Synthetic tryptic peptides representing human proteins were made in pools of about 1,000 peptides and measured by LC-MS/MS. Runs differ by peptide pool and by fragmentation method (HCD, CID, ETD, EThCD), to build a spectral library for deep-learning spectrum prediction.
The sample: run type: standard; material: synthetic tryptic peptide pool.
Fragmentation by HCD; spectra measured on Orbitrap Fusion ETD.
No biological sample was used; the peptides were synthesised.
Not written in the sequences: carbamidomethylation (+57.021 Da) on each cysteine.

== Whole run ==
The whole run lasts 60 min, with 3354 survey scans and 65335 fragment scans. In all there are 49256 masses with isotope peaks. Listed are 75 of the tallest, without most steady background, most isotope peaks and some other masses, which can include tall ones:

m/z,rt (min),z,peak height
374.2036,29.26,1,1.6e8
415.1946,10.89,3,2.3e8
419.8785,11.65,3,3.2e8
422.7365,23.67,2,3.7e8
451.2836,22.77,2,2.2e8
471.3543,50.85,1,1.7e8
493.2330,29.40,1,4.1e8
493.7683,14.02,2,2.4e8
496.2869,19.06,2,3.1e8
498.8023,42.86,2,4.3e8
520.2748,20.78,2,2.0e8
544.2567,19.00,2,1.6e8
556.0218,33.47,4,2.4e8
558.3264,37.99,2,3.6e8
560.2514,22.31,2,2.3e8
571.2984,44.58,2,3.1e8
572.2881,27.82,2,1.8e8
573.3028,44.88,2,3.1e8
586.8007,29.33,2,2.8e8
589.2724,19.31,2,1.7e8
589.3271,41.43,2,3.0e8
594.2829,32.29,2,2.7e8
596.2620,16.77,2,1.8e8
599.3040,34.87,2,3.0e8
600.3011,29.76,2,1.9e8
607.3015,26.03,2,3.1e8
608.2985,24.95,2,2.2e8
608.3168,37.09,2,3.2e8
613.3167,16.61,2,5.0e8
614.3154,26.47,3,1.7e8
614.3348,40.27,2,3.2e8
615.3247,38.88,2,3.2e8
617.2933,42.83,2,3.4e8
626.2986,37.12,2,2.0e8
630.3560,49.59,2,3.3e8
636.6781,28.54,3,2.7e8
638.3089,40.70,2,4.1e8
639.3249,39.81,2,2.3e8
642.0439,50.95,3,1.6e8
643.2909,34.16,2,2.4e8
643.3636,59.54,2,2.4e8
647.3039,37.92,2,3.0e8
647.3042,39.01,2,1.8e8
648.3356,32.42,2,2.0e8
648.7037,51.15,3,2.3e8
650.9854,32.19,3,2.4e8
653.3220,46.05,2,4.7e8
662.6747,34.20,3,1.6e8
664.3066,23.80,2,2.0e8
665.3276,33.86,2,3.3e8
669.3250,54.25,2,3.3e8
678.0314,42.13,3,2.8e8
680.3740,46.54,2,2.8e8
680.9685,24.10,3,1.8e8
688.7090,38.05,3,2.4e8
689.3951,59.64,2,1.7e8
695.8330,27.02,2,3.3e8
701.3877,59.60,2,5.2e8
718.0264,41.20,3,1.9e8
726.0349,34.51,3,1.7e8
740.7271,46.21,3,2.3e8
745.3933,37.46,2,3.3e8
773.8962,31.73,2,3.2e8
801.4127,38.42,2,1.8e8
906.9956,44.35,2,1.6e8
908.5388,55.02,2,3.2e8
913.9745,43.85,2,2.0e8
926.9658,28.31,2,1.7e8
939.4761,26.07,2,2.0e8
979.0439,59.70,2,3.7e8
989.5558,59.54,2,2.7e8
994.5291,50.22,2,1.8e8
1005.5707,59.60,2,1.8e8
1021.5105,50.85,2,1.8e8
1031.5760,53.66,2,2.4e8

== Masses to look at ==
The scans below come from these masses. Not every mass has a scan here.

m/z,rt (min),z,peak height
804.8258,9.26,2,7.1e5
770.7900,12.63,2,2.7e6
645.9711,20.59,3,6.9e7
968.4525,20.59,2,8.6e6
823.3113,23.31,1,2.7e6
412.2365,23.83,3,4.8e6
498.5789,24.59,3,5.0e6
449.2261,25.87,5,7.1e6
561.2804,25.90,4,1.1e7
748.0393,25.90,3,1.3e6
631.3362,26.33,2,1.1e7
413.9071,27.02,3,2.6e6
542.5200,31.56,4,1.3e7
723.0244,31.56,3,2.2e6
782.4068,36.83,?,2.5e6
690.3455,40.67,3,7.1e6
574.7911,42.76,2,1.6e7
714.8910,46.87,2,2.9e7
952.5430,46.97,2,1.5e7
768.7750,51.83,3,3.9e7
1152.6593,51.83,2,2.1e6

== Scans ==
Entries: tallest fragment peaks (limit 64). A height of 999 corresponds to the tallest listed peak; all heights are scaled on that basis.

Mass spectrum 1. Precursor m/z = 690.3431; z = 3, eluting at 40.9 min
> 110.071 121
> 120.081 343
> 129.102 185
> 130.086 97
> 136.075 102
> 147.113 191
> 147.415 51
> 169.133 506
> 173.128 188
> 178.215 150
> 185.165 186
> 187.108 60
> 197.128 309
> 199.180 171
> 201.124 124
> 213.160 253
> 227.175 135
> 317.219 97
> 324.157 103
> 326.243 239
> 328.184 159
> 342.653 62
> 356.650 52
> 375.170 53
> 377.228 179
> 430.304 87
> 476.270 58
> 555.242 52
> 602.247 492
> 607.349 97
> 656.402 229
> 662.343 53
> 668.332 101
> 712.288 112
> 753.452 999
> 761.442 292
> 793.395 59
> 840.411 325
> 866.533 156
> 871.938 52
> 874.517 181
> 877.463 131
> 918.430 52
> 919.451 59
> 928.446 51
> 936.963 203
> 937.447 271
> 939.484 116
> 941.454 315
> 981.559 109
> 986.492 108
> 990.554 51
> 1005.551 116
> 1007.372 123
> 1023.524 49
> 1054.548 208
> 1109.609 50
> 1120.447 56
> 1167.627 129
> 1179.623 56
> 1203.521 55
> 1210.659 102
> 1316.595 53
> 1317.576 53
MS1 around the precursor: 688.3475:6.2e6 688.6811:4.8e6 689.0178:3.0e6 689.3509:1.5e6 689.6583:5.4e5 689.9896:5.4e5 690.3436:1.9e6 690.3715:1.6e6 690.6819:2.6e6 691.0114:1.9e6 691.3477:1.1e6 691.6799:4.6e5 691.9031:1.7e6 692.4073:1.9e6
Best match: PVMCSHFTQDLPPELGIK (confidence 99%)
Annotated peaks:
immonium H	110.07
immonium F	120.08
y1-H2O+	129.10
y1-NH3+	130.09
y1+	147.11
a2+	169.13
b2+	197.13
y3+	317.22
internal PPE	324.16
b6++	356.65
y7++	377.23
y4+	430.30
b10++	602.25
internal PPELGI	607.35
y6+	656.40
b6+	712.29
y7+	753.45
y8+	866.53
y16-NH3++	928.45
y16++	936.96
y9+	981.56
y17++	986.49
y10+	1109.61
y11+	1210.66
b11+	1316.60

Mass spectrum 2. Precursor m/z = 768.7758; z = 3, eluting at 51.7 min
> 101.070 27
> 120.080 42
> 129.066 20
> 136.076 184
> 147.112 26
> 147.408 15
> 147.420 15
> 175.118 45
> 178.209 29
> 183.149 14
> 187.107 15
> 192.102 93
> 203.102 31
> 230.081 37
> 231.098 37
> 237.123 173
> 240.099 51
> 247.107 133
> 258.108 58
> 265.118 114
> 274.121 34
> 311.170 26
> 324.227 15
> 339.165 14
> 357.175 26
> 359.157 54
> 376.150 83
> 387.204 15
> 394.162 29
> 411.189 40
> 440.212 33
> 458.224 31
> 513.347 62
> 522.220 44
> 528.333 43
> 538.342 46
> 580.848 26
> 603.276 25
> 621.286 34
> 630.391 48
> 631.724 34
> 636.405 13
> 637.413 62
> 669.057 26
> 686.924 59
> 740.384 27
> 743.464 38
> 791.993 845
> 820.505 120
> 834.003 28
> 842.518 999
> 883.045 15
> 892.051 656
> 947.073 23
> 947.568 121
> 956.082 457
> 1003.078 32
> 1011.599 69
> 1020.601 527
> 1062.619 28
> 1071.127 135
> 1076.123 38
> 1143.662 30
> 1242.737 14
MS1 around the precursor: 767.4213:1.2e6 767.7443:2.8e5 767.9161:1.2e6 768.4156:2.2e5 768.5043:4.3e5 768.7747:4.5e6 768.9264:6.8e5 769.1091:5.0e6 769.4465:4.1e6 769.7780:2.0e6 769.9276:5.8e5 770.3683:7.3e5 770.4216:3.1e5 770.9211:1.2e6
Best match: YTEQVTPLLVYAQRQLLLR (confidence 99%)
Annotated peaks:
immonium Q	101.07
immonium Y	136.08
y1+	175.12
internal TE-CO	203.10
internal TE	231.10
a2+	237.12
internal EQ-H2O	240.10
b2-H2O+	247.11
internal EQ	258.11
b2+	265.12
internal PLL	324.23
internal EQV-H2O	339.17
internal EQV	357.18
internal TEQ	359.16
b3-H2O+	376.15
b3+	394.16
internal TEQV	458.22
b4+	522.22
y9++	580.85
b5-H2O+	603.28
b5+	621.29
y11++	686.92
y12++	743.46
y13++	791.99
y14-NH3++	834.00
y14++	842.52
y15-H2O++	883.05
y15++	892.05
y16-H2O++	947.07
y16-NH3++	947.57
y16++	956.08
y17-H2O++	1011.60
y17++	1020.60
y18-NH3++	1062.62
y18++	1071.13
y9-NH3+	1143.66
y10-NH3+	1242.74

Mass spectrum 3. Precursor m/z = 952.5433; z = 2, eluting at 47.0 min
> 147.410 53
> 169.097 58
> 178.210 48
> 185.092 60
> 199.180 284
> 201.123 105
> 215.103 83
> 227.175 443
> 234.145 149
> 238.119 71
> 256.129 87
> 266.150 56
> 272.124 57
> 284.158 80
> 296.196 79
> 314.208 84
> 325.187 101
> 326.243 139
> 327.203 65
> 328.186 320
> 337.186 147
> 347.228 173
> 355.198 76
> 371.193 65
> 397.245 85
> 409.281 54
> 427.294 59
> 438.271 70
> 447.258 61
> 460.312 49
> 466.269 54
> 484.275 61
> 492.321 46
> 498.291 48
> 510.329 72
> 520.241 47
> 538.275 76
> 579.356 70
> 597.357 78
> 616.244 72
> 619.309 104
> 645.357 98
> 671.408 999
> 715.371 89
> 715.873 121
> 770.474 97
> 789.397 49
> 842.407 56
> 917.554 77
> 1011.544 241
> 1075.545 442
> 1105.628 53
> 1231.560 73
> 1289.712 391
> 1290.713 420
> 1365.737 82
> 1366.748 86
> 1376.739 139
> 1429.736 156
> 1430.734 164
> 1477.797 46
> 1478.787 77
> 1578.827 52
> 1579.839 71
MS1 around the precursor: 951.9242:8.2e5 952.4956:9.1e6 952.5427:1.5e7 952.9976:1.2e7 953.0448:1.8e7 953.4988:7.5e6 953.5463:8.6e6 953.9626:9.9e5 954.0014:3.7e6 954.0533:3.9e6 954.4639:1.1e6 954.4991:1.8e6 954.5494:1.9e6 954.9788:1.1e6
Best match: IIVTTSPSSTFVPNILSK (confidence 99%)
Annotated peaks:
internal SP	185.09
a2+	199.18
internal VT	201.12
b2+	227.18
y2+	234.15
internal SPS	272.12
internal IVT-H2O	296.20
internal IVT	314.21
internal PNI	325.19
b3+	326.24
y3+	347.23
b4-H2O+	409.28
b4+	427.29
internal PNIL	438.27
y4+	460.31
b5-H2O+	510.33
internal PSSTF	520.24
b6-H2O+	597.36
internal PSSTFV	619.31
y12++	645.36
y6+	671.41
y7+	770.47
y8+	917.55
y10+	1105.63
y12+	1289.71
y12+ M+1	1290.71
y13+	1376.74
y14+	1477.80
y14+ M+1	1478.79
y15+	1578.83
y15+ M+1	1579.84

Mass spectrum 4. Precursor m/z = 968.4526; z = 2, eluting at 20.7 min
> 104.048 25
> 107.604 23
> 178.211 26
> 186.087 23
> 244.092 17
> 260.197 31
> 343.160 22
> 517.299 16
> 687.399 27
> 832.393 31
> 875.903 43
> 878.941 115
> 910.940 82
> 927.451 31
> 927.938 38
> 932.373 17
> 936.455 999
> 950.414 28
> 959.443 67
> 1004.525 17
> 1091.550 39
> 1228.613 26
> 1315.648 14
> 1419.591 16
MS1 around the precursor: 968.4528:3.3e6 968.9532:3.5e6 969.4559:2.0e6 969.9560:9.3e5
Best match: NASSSSSSHSSTEGLQELK (confidence 99%)
Annotated peaks:
b2+	186.09
y2+	260.20
y4+	517.30
y6+	687.40
y16++	832.39
y17++	875.90
b10+	932.37
prec-H2O++	959.44
y9+	1004.53
y10+	1091.55
y11+	1228.61
y12+	1315.65
b15+	1419.59

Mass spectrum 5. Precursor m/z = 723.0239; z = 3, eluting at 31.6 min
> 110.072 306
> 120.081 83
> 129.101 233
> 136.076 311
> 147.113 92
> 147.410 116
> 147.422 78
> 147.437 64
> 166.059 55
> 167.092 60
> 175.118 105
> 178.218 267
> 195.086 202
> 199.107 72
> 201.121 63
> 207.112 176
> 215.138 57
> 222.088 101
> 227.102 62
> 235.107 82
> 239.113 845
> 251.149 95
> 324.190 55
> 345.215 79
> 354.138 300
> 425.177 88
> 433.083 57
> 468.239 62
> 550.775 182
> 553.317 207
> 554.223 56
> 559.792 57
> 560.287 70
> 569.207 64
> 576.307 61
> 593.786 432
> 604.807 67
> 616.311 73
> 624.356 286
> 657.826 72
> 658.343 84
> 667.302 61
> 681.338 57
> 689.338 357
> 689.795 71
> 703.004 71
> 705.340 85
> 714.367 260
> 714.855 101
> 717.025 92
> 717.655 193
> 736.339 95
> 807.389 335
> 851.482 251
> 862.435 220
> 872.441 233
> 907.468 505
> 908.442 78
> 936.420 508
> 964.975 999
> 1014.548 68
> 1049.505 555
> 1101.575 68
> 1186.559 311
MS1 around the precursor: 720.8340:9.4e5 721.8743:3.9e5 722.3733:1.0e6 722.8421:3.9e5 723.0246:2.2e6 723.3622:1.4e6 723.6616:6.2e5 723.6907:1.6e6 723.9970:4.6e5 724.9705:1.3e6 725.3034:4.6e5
Best match: THDAESVLKHLEACSSVQR (confidence 99%)
Annotated peaks:
immonium H	110.07
y1+	175.12
b2+	239.11
internal HL	251.15
b3+	354.14
b4+	425.18
b10-H2O++	550.78
b5+	554.22
b10++	559.79
b10++ M+1	560.29
y5+	576.31
y10++	593.79
b11++	616.31
y11++	657.83
y18+++	689.34
y12++	714.37
prec-H2O+++	717.03
y6+	736.34
y7+	807.39
y16++	907.47
y8+	936.42
y17++	964.98
y9+	1049.51
y10+	1186.56

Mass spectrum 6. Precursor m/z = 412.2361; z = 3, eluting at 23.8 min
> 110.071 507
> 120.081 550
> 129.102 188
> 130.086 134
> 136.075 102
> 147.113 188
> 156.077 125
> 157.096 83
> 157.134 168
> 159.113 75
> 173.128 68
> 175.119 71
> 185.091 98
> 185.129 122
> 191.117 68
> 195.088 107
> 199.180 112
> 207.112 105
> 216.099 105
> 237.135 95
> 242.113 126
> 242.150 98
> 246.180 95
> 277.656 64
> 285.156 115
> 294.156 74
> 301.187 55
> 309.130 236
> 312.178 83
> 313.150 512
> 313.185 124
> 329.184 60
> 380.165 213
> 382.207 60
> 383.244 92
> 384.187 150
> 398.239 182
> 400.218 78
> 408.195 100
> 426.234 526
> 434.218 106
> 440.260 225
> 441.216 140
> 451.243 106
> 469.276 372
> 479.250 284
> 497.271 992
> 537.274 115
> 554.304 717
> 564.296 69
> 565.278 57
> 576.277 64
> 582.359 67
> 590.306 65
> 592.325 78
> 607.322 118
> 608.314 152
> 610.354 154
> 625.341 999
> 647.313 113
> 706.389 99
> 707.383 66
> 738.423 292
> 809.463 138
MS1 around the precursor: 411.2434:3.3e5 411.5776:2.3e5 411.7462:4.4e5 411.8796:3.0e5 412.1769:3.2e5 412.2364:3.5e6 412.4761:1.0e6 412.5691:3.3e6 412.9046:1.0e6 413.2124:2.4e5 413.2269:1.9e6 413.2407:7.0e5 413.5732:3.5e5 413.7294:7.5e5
Best match: PSGALALANGHVK (confidence 99%)
Annotated peaks:
immonium H	110.07
y1-H2O+	129.10
y1-NH3+	130.09
y1+	147.11
a2+	157.10
internal AL-CO	157.13
b2+	185.09
internal AL	185.13
internal GH	195.09
internal SGA	216.10
internal HV	237.14
b3+	242.11
internal GAL	242.15
y2+	246.18
y5++	277.66
a4+	285.16
internal GHV	294.16
internal NGH	309.13
b4+	313.15
internal GALA	313.19
internal SGAL	329.18
internal ANGH	380.17
y3+	383.24
a5+	398.24
internal NGHV	408.20
b5+	426.23
y4+	440.26
a6+	469.28
b6+	497.27
y5-NH3+	537.27
y5+	554.30
a7+	582.36
y6-NH3+	608.31
b7+	610.35
y6+	625.34
y7+	738.42
y8+	809.46

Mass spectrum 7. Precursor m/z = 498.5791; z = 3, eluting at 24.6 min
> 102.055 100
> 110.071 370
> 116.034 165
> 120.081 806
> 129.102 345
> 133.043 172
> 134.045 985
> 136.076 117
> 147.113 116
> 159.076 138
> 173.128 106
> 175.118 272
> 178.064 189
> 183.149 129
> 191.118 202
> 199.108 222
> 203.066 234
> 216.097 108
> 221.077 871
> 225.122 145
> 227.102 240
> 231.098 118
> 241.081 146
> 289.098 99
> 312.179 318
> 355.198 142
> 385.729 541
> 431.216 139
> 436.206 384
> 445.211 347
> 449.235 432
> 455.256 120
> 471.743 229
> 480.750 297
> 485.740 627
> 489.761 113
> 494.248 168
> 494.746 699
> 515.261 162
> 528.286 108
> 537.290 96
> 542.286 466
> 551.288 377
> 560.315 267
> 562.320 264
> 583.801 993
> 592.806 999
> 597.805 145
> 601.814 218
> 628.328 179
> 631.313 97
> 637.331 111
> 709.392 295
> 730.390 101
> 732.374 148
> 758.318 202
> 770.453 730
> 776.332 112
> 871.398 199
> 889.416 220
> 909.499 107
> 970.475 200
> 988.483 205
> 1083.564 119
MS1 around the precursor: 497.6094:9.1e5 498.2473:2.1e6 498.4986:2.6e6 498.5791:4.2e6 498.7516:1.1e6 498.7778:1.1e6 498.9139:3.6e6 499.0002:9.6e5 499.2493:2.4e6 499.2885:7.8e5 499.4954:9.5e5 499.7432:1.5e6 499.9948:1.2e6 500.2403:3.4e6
Best match: EEATAHHLVLTASD (confidence 99%)
Annotated peaks:
a1+	102.06
immonium H	110.07
y1-H2O+	116.03
y1+	134.05
internal AS	159.08
y2-H2O+	203.07
y2+	221.08
a2+	231.10
b2-H2O+	241.08
b8-H2O++	436.21
b8++	445.21
b9-H2O++	485.74
b9++	494.75
b10-H2O++	542.29
b10++	551.29
b11-H2O++	592.81
b11++	601.81
b12-H2O++	628.33
b12++	637.33
b7-H2O+	758.32
b7+	776.33
b8-H2O+	871.40
b8+	889.42
b9-H2O+	970.48
b9+	988.48
b10-H2O+	1083.56

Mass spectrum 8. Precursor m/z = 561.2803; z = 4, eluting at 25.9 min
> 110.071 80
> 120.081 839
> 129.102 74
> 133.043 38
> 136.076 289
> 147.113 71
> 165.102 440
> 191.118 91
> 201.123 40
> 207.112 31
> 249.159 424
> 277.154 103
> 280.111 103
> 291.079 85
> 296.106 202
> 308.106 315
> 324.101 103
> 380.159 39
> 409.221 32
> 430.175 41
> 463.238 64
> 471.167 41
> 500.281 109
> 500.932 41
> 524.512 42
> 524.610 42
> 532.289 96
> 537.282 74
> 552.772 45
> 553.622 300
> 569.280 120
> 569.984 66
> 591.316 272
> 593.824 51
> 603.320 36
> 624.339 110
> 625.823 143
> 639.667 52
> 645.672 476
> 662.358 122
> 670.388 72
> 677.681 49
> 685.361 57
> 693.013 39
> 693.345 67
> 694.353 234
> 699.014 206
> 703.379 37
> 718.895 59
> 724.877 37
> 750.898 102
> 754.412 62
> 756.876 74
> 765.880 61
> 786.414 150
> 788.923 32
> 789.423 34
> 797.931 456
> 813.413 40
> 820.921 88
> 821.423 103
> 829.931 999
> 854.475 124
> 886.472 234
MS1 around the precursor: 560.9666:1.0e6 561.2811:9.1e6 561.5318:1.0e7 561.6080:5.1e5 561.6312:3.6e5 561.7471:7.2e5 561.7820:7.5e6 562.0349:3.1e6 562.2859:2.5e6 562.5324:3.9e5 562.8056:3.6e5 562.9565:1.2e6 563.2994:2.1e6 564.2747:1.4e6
Best match: FCYISALHIHQRVHM[+15.9949]GEK (confidence 99%)
Annotated peaks:
immonium H	110.07
immonium F	120.08
y1-H2O+	129.10
immonium C(cam)	133.04
immonium Y	136.08
y1+	147.11
internal IS	201.12
internal YI-CO	249.16
internal YI	277.15
a2+	280.11
internal CY-CO	296.11
b2+	308.11
internal CY	324.10
internal SALH	409.22
y11+++	463.24
b3+	471.17
y12+++	500.93
y17++++	524.51
y13+++	524.61
y9-CH4SO++	537.28
y14+++	553.62
y9++	569.28
y15+++	591.32
y10-CH4SO++	593.82
y10++	625.82
y16+++	645.67
y11-CH4SO++	662.36
y11++	694.35
y17+++	699.01
y12-CH4SO++	718.90
y12++	750.90
y13-CH4SO++	754.41
y13++	786.41
y14-CH4SO++	797.93
y14-H2O++	820.92
y14-NH3++	821.42
y14++	829.93
y15-CH4SO++	854.48
y15++	886.47

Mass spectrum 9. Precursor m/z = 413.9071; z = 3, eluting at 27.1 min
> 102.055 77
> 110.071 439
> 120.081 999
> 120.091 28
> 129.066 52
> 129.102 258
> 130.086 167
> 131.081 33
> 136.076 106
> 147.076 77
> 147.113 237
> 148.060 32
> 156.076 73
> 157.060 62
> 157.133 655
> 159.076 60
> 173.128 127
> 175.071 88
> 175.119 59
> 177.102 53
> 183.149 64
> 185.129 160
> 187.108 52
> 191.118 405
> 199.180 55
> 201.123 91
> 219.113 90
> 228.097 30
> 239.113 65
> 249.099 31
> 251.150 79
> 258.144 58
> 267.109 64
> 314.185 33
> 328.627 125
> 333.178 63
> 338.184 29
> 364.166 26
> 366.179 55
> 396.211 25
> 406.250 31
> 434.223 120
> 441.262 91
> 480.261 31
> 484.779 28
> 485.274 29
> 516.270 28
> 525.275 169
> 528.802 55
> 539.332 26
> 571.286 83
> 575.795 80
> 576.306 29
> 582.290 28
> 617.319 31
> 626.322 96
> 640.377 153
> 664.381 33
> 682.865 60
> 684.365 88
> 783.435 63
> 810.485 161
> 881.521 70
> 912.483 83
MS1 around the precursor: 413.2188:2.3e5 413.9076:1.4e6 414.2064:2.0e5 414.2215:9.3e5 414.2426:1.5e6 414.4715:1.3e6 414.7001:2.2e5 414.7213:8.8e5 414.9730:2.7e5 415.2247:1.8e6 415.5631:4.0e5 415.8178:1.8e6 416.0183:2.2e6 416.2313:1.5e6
Best match: AISSAGLTHALAK (confidence 99%)
Annotated peaks:
immonium H	110.07
y1-H2O+	129.10
y1-NH3+	130.09
y1+	147.11
a2+	157.13
b2+	185.13
y2-NH3+	201.12
y9++	441.26
y10++	484.78
y10++ M+1	485.27
y5+	539.33
y6+	640.38
y8+	810.49
y9+	881.52

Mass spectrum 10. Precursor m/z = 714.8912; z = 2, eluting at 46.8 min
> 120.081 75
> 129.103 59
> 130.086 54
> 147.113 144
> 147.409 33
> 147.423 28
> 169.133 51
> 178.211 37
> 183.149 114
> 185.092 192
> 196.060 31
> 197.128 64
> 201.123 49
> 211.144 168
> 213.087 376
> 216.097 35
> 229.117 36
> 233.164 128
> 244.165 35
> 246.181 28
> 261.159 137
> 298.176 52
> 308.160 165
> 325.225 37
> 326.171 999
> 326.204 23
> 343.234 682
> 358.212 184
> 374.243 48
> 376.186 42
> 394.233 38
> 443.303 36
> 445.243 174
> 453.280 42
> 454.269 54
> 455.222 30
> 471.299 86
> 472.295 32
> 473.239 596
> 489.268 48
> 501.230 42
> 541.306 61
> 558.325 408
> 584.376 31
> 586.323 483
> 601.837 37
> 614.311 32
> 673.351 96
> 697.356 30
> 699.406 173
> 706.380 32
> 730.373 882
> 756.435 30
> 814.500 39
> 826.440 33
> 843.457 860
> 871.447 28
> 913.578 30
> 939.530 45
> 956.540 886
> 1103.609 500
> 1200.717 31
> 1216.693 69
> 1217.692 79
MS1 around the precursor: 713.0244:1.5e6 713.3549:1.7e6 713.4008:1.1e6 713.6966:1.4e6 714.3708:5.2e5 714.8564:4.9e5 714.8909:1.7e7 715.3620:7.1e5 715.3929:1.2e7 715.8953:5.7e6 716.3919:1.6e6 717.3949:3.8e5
Best match: DPLFLLGDSQPVK (confidence 99%)
Annotated peaks:
immonium F	120.08
y1-H2O+	129.10
y1-NH3+	130.09
y1+	147.11
internal PV-CO	169.13
internal PL-CO	183.15
a2+	185.09
internal PV	197.13
internal PL	211.14
b2+	213.09
internal SQ	216.10
internal LF-CO	233.16
y2+	246.18
internal LF	261.16
a3+	298.18
b3-H2O+	308.16
y3-H2O+	325.23
b3+	326.17
y3-NH3+	326.20
y3+	343.23
internal PLF	358.21
internal LFL	374.24
a4+	445.24
y4-H2O+	453.28
y4-NH3+	454.27
internal PLFL	471.30
internal PLFL M+1	472.30
b4+	473.24
y5+	558.33
internal PLFLL	584.38
b5+	586.32
y6+	673.35
b6+	699.41
prec-NH3++	706.38
y7+	730.37
b7+	756.44
y8+	843.46
b8+	871.45
y9+	956.54
y10+	1103.61
y11+	1216.69
y11+ M+1	1217.69

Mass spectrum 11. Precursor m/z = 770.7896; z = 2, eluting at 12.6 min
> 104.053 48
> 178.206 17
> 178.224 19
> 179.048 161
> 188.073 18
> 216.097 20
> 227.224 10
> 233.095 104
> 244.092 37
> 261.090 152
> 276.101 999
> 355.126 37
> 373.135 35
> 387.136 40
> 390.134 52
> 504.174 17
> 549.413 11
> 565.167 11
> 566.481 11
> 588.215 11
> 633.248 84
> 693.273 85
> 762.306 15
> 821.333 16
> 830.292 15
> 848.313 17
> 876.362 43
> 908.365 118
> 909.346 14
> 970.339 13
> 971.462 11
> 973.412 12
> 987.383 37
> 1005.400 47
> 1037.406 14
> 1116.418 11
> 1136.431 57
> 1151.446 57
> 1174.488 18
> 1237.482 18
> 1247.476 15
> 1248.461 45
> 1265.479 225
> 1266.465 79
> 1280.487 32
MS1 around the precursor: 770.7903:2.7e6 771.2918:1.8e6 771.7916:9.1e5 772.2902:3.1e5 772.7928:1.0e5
Best match: MEENESQKCEPC (confidence 99%)
Annotated peaks:
immonium M	104.05
y1+	179.05
internal SQ	216.10
a2+	233.10
internal EN	244.09
b2+	261.09
y2+	276.10
internal EEN-H2O	355.13
internal EEN	373.14
y3-H2O+	387.14
b3+	390.13
b4+	504.17
y4+	565.17
b10++	633.25
y5+	693.27
y6+	821.33
b7-H2O+	830.29
b7+	848.31
y7+	908.37
y8+	1037.41
b9+	1136.43
y9+	1151.45
a10+	1237.48
b10-H2O+	1247.48
b10-NH3+	1248.46
b10+	1265.48
b10+ M+1	1266.47
y10+	1280.49

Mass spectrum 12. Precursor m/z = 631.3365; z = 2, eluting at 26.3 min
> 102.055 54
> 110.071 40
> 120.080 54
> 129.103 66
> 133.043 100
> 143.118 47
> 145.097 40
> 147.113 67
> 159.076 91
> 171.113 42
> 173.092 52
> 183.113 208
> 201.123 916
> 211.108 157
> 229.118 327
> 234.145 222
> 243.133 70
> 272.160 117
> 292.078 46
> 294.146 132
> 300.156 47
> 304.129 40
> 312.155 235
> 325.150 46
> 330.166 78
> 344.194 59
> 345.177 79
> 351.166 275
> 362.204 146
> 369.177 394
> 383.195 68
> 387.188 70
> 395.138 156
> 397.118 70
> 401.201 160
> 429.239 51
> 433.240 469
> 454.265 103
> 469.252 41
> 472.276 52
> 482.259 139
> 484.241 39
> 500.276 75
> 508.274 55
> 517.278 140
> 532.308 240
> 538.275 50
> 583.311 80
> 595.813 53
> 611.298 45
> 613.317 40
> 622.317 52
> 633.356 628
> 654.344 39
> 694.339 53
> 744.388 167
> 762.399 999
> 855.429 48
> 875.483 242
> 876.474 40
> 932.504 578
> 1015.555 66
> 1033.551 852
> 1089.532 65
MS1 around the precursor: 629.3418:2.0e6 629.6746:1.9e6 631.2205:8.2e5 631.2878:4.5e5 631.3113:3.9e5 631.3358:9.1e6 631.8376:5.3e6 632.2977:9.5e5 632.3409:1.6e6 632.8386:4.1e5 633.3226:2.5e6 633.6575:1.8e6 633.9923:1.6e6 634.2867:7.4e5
Best match: EVTGLETVAQSK (confidence 99%)
Annotated peaks:
a1+	102.06
y1-H2O+	129.10
internal GL-CO	143.12
y1+	147.11
internal TG	159.08
internal GL	171.11
a2+	201.12
b2-H2O+	211.11
b2+	229.12
y2+	234.15
internal LE	243.13
internal TGL	272.16
internal GLE	300.16
b3-H2O+	312.16
b3+	330.17
y3-H2O+	344.19
y3-NH3+	345.18
y3+	362.20
b4-H2O+	369.18
b4+	387.19
internal TGLE	401.20
y8-H2O++	429.24
y4+	433.24
a5+	472.28
b5-H2O+	482.26
b5+	500.28
y10-H2O++	508.27
y10++	517.28
y5+	532.31
b6-H2O+	611.30
y6+	633.36
y7-H2O+	744.39
y7+	762.40
y8+	875.48
y8+ M+1	876.47
y9+	932.50
y10+	1033.55

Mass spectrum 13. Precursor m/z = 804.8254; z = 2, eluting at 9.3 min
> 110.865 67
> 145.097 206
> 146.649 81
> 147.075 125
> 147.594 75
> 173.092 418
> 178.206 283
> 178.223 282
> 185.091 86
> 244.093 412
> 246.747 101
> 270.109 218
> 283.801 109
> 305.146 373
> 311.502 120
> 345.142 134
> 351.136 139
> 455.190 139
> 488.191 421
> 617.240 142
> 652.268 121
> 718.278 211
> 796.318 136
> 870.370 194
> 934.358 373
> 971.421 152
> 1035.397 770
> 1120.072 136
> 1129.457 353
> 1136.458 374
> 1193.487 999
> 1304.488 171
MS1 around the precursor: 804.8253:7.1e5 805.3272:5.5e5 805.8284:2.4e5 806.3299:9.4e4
Best match: ATDQGTTESTEHM[+15.9949]GQ (confidence 99%)
Annotated peaks:
a2+	145.10
y1+	147.08
b2+	173.09
internal DQ	244.09
b3-H2O+	270.11
internal TDQ	345.14
y3+	351.14
b5-H2O+	455.19
y4+	488.19
y5+	617.24
y12-H2O++	652.27
y6+	718.28
prec-NH3++	796.32
y8-CH4SO+	870.37
y8+	934.36
y9+	1035.40
y10+	1136.46
y11+	1193.49
y12-NH3+	1304.49

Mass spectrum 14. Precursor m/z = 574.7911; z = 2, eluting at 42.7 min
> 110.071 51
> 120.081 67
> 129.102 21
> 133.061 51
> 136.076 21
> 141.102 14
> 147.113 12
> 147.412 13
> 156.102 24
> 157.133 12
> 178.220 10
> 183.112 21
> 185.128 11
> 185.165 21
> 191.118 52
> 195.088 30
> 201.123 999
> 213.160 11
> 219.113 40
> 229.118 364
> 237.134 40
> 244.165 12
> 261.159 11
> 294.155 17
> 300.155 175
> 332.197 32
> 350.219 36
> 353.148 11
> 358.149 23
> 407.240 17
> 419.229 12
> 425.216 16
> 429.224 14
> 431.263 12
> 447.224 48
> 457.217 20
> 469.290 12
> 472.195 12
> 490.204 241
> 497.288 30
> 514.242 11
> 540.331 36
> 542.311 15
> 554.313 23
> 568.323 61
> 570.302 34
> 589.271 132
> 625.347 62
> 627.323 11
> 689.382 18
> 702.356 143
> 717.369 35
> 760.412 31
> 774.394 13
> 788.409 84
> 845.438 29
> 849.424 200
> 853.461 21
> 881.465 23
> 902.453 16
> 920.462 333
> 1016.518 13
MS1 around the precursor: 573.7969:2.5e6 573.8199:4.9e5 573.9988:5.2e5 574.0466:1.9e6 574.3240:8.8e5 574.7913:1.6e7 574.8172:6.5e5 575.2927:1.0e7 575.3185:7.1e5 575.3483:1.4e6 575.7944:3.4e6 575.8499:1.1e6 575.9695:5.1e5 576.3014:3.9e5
Best match: DIAFIVHGYGG (confidence 99%)
Annotated peaks:
immonium H	110.07
immonium F	120.08
y2+	133.06
immonium Y	136.08
internal IA-CO	157.13
internal IA	185.13
internal IV-CO	185.17
internal AF-CO	191.12
internal HG	195.09
a2+	201.12
internal IV	213.16
internal AF	219.11
b2+	229.12
internal VH	237.13
internal FI	261.16
internal VHG	294.16
b3+	300.16
internal IAF	332.20
internal IVH	350.22
y4+	353.15
internal HGY	358.15
internal IVHG	407.24
a4+	419.23
y8++	425.22
internal AFIV	431.26
b4+	447.22
internal VHGY	457.22
y5+	490.20
internal FIVH	497.29
y6+	589.27
y7+	702.36
y8+	849.42
b8+	853.46
y9+	920.46
b9+	1016.52

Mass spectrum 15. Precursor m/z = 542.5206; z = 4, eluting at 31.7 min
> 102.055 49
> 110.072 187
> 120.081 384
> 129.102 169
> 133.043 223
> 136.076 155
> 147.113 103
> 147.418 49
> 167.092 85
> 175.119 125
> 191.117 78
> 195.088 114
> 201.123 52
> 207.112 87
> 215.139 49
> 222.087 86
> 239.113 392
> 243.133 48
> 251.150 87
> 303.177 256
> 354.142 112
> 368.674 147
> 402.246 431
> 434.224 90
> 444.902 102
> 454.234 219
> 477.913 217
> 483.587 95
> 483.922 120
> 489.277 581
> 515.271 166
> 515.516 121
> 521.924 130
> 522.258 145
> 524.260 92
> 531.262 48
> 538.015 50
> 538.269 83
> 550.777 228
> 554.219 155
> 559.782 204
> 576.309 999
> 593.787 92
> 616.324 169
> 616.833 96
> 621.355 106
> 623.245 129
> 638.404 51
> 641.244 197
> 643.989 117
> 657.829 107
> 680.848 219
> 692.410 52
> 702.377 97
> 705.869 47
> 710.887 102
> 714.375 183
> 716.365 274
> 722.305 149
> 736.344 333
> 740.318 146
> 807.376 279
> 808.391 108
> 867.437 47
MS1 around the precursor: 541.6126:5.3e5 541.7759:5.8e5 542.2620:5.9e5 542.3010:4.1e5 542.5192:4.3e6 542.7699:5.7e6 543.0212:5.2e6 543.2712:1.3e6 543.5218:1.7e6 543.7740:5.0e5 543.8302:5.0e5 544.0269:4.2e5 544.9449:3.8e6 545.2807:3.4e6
Same neutral mass as scan 5, in a different charge state and at about the same time. Recurring here: that scan's b11++, y1+, y5+, y6+, y7+, y10++, y11++ and y12++.
Best match: THDAESVLKHLEACSSVQR (confidence 99%)
Annotated peaks:
immonium E	102.06
immonium H	110.07
immonium C(cam)	133.04
y1+	175.12
internal LE-CO	215.14
b2+	239.11
internal LE	243.13
internal HL	251.15
y2+	303.18
b3+	354.14
y6++	368.67
y3+	402.25
b12+++	454.23
b13+++	477.91
y4+	489.28
b14+++	531.26
prec-H2O++++	538.02
prec-NH3++++	538.27
b10-H2O++	550.78
b5+	554.22
b10++	559.78
y5+	576.31
y10++	593.79
b11++	616.32
b11++ M+1	616.83
b6-H2O+	623.25
b6+	641.24
y11++	657.83
b12++	680.85
y12-NH3++	705.87
y12++	714.38
b13++	716.37
b7-H2O+	722.31
y6+	736.34
b7+	740.32
y7+	807.38
y7+ M+1	808.39

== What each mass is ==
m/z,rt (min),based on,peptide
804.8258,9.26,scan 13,ATDQGTTESTEHM[+15.9949]GQ
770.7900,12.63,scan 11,MEENESQKCEPC
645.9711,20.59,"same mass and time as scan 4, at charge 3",NASSSSSSHSSTEGLQELK
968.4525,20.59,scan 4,NASSSSSSHSSTEGLQELK
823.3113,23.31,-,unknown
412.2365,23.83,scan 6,PSGALALANGHVK
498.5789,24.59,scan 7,EEATAHHLVLTASD
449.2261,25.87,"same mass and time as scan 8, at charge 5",FCYISALHIHQRVHM[+15.9949]GEK
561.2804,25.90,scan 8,FCYISALHIHQRVHM[+15.9949]GEK
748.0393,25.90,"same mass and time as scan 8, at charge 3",FCYISALHIHQRVHM[+15.9949]GEK
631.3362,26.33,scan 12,EVTGLETVAQSK
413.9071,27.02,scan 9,AISSAGLTHALAK
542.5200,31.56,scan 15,THDAESVLKHLEACSSVQR
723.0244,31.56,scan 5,THDAESVLKHLEACSSVQR
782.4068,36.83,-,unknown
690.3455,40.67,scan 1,PVMCSHFTQDLPPELGIK
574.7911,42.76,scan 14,DIAFIVHGYGG
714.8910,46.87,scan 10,DPLFLLGDSQPVK
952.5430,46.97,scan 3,IIVTTSPSSTFVPNILSK
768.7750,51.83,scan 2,YTEQVTPLLVYAQRQLLLR
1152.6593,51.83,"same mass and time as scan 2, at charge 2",YTEQVTPLLVYAQRQLLLR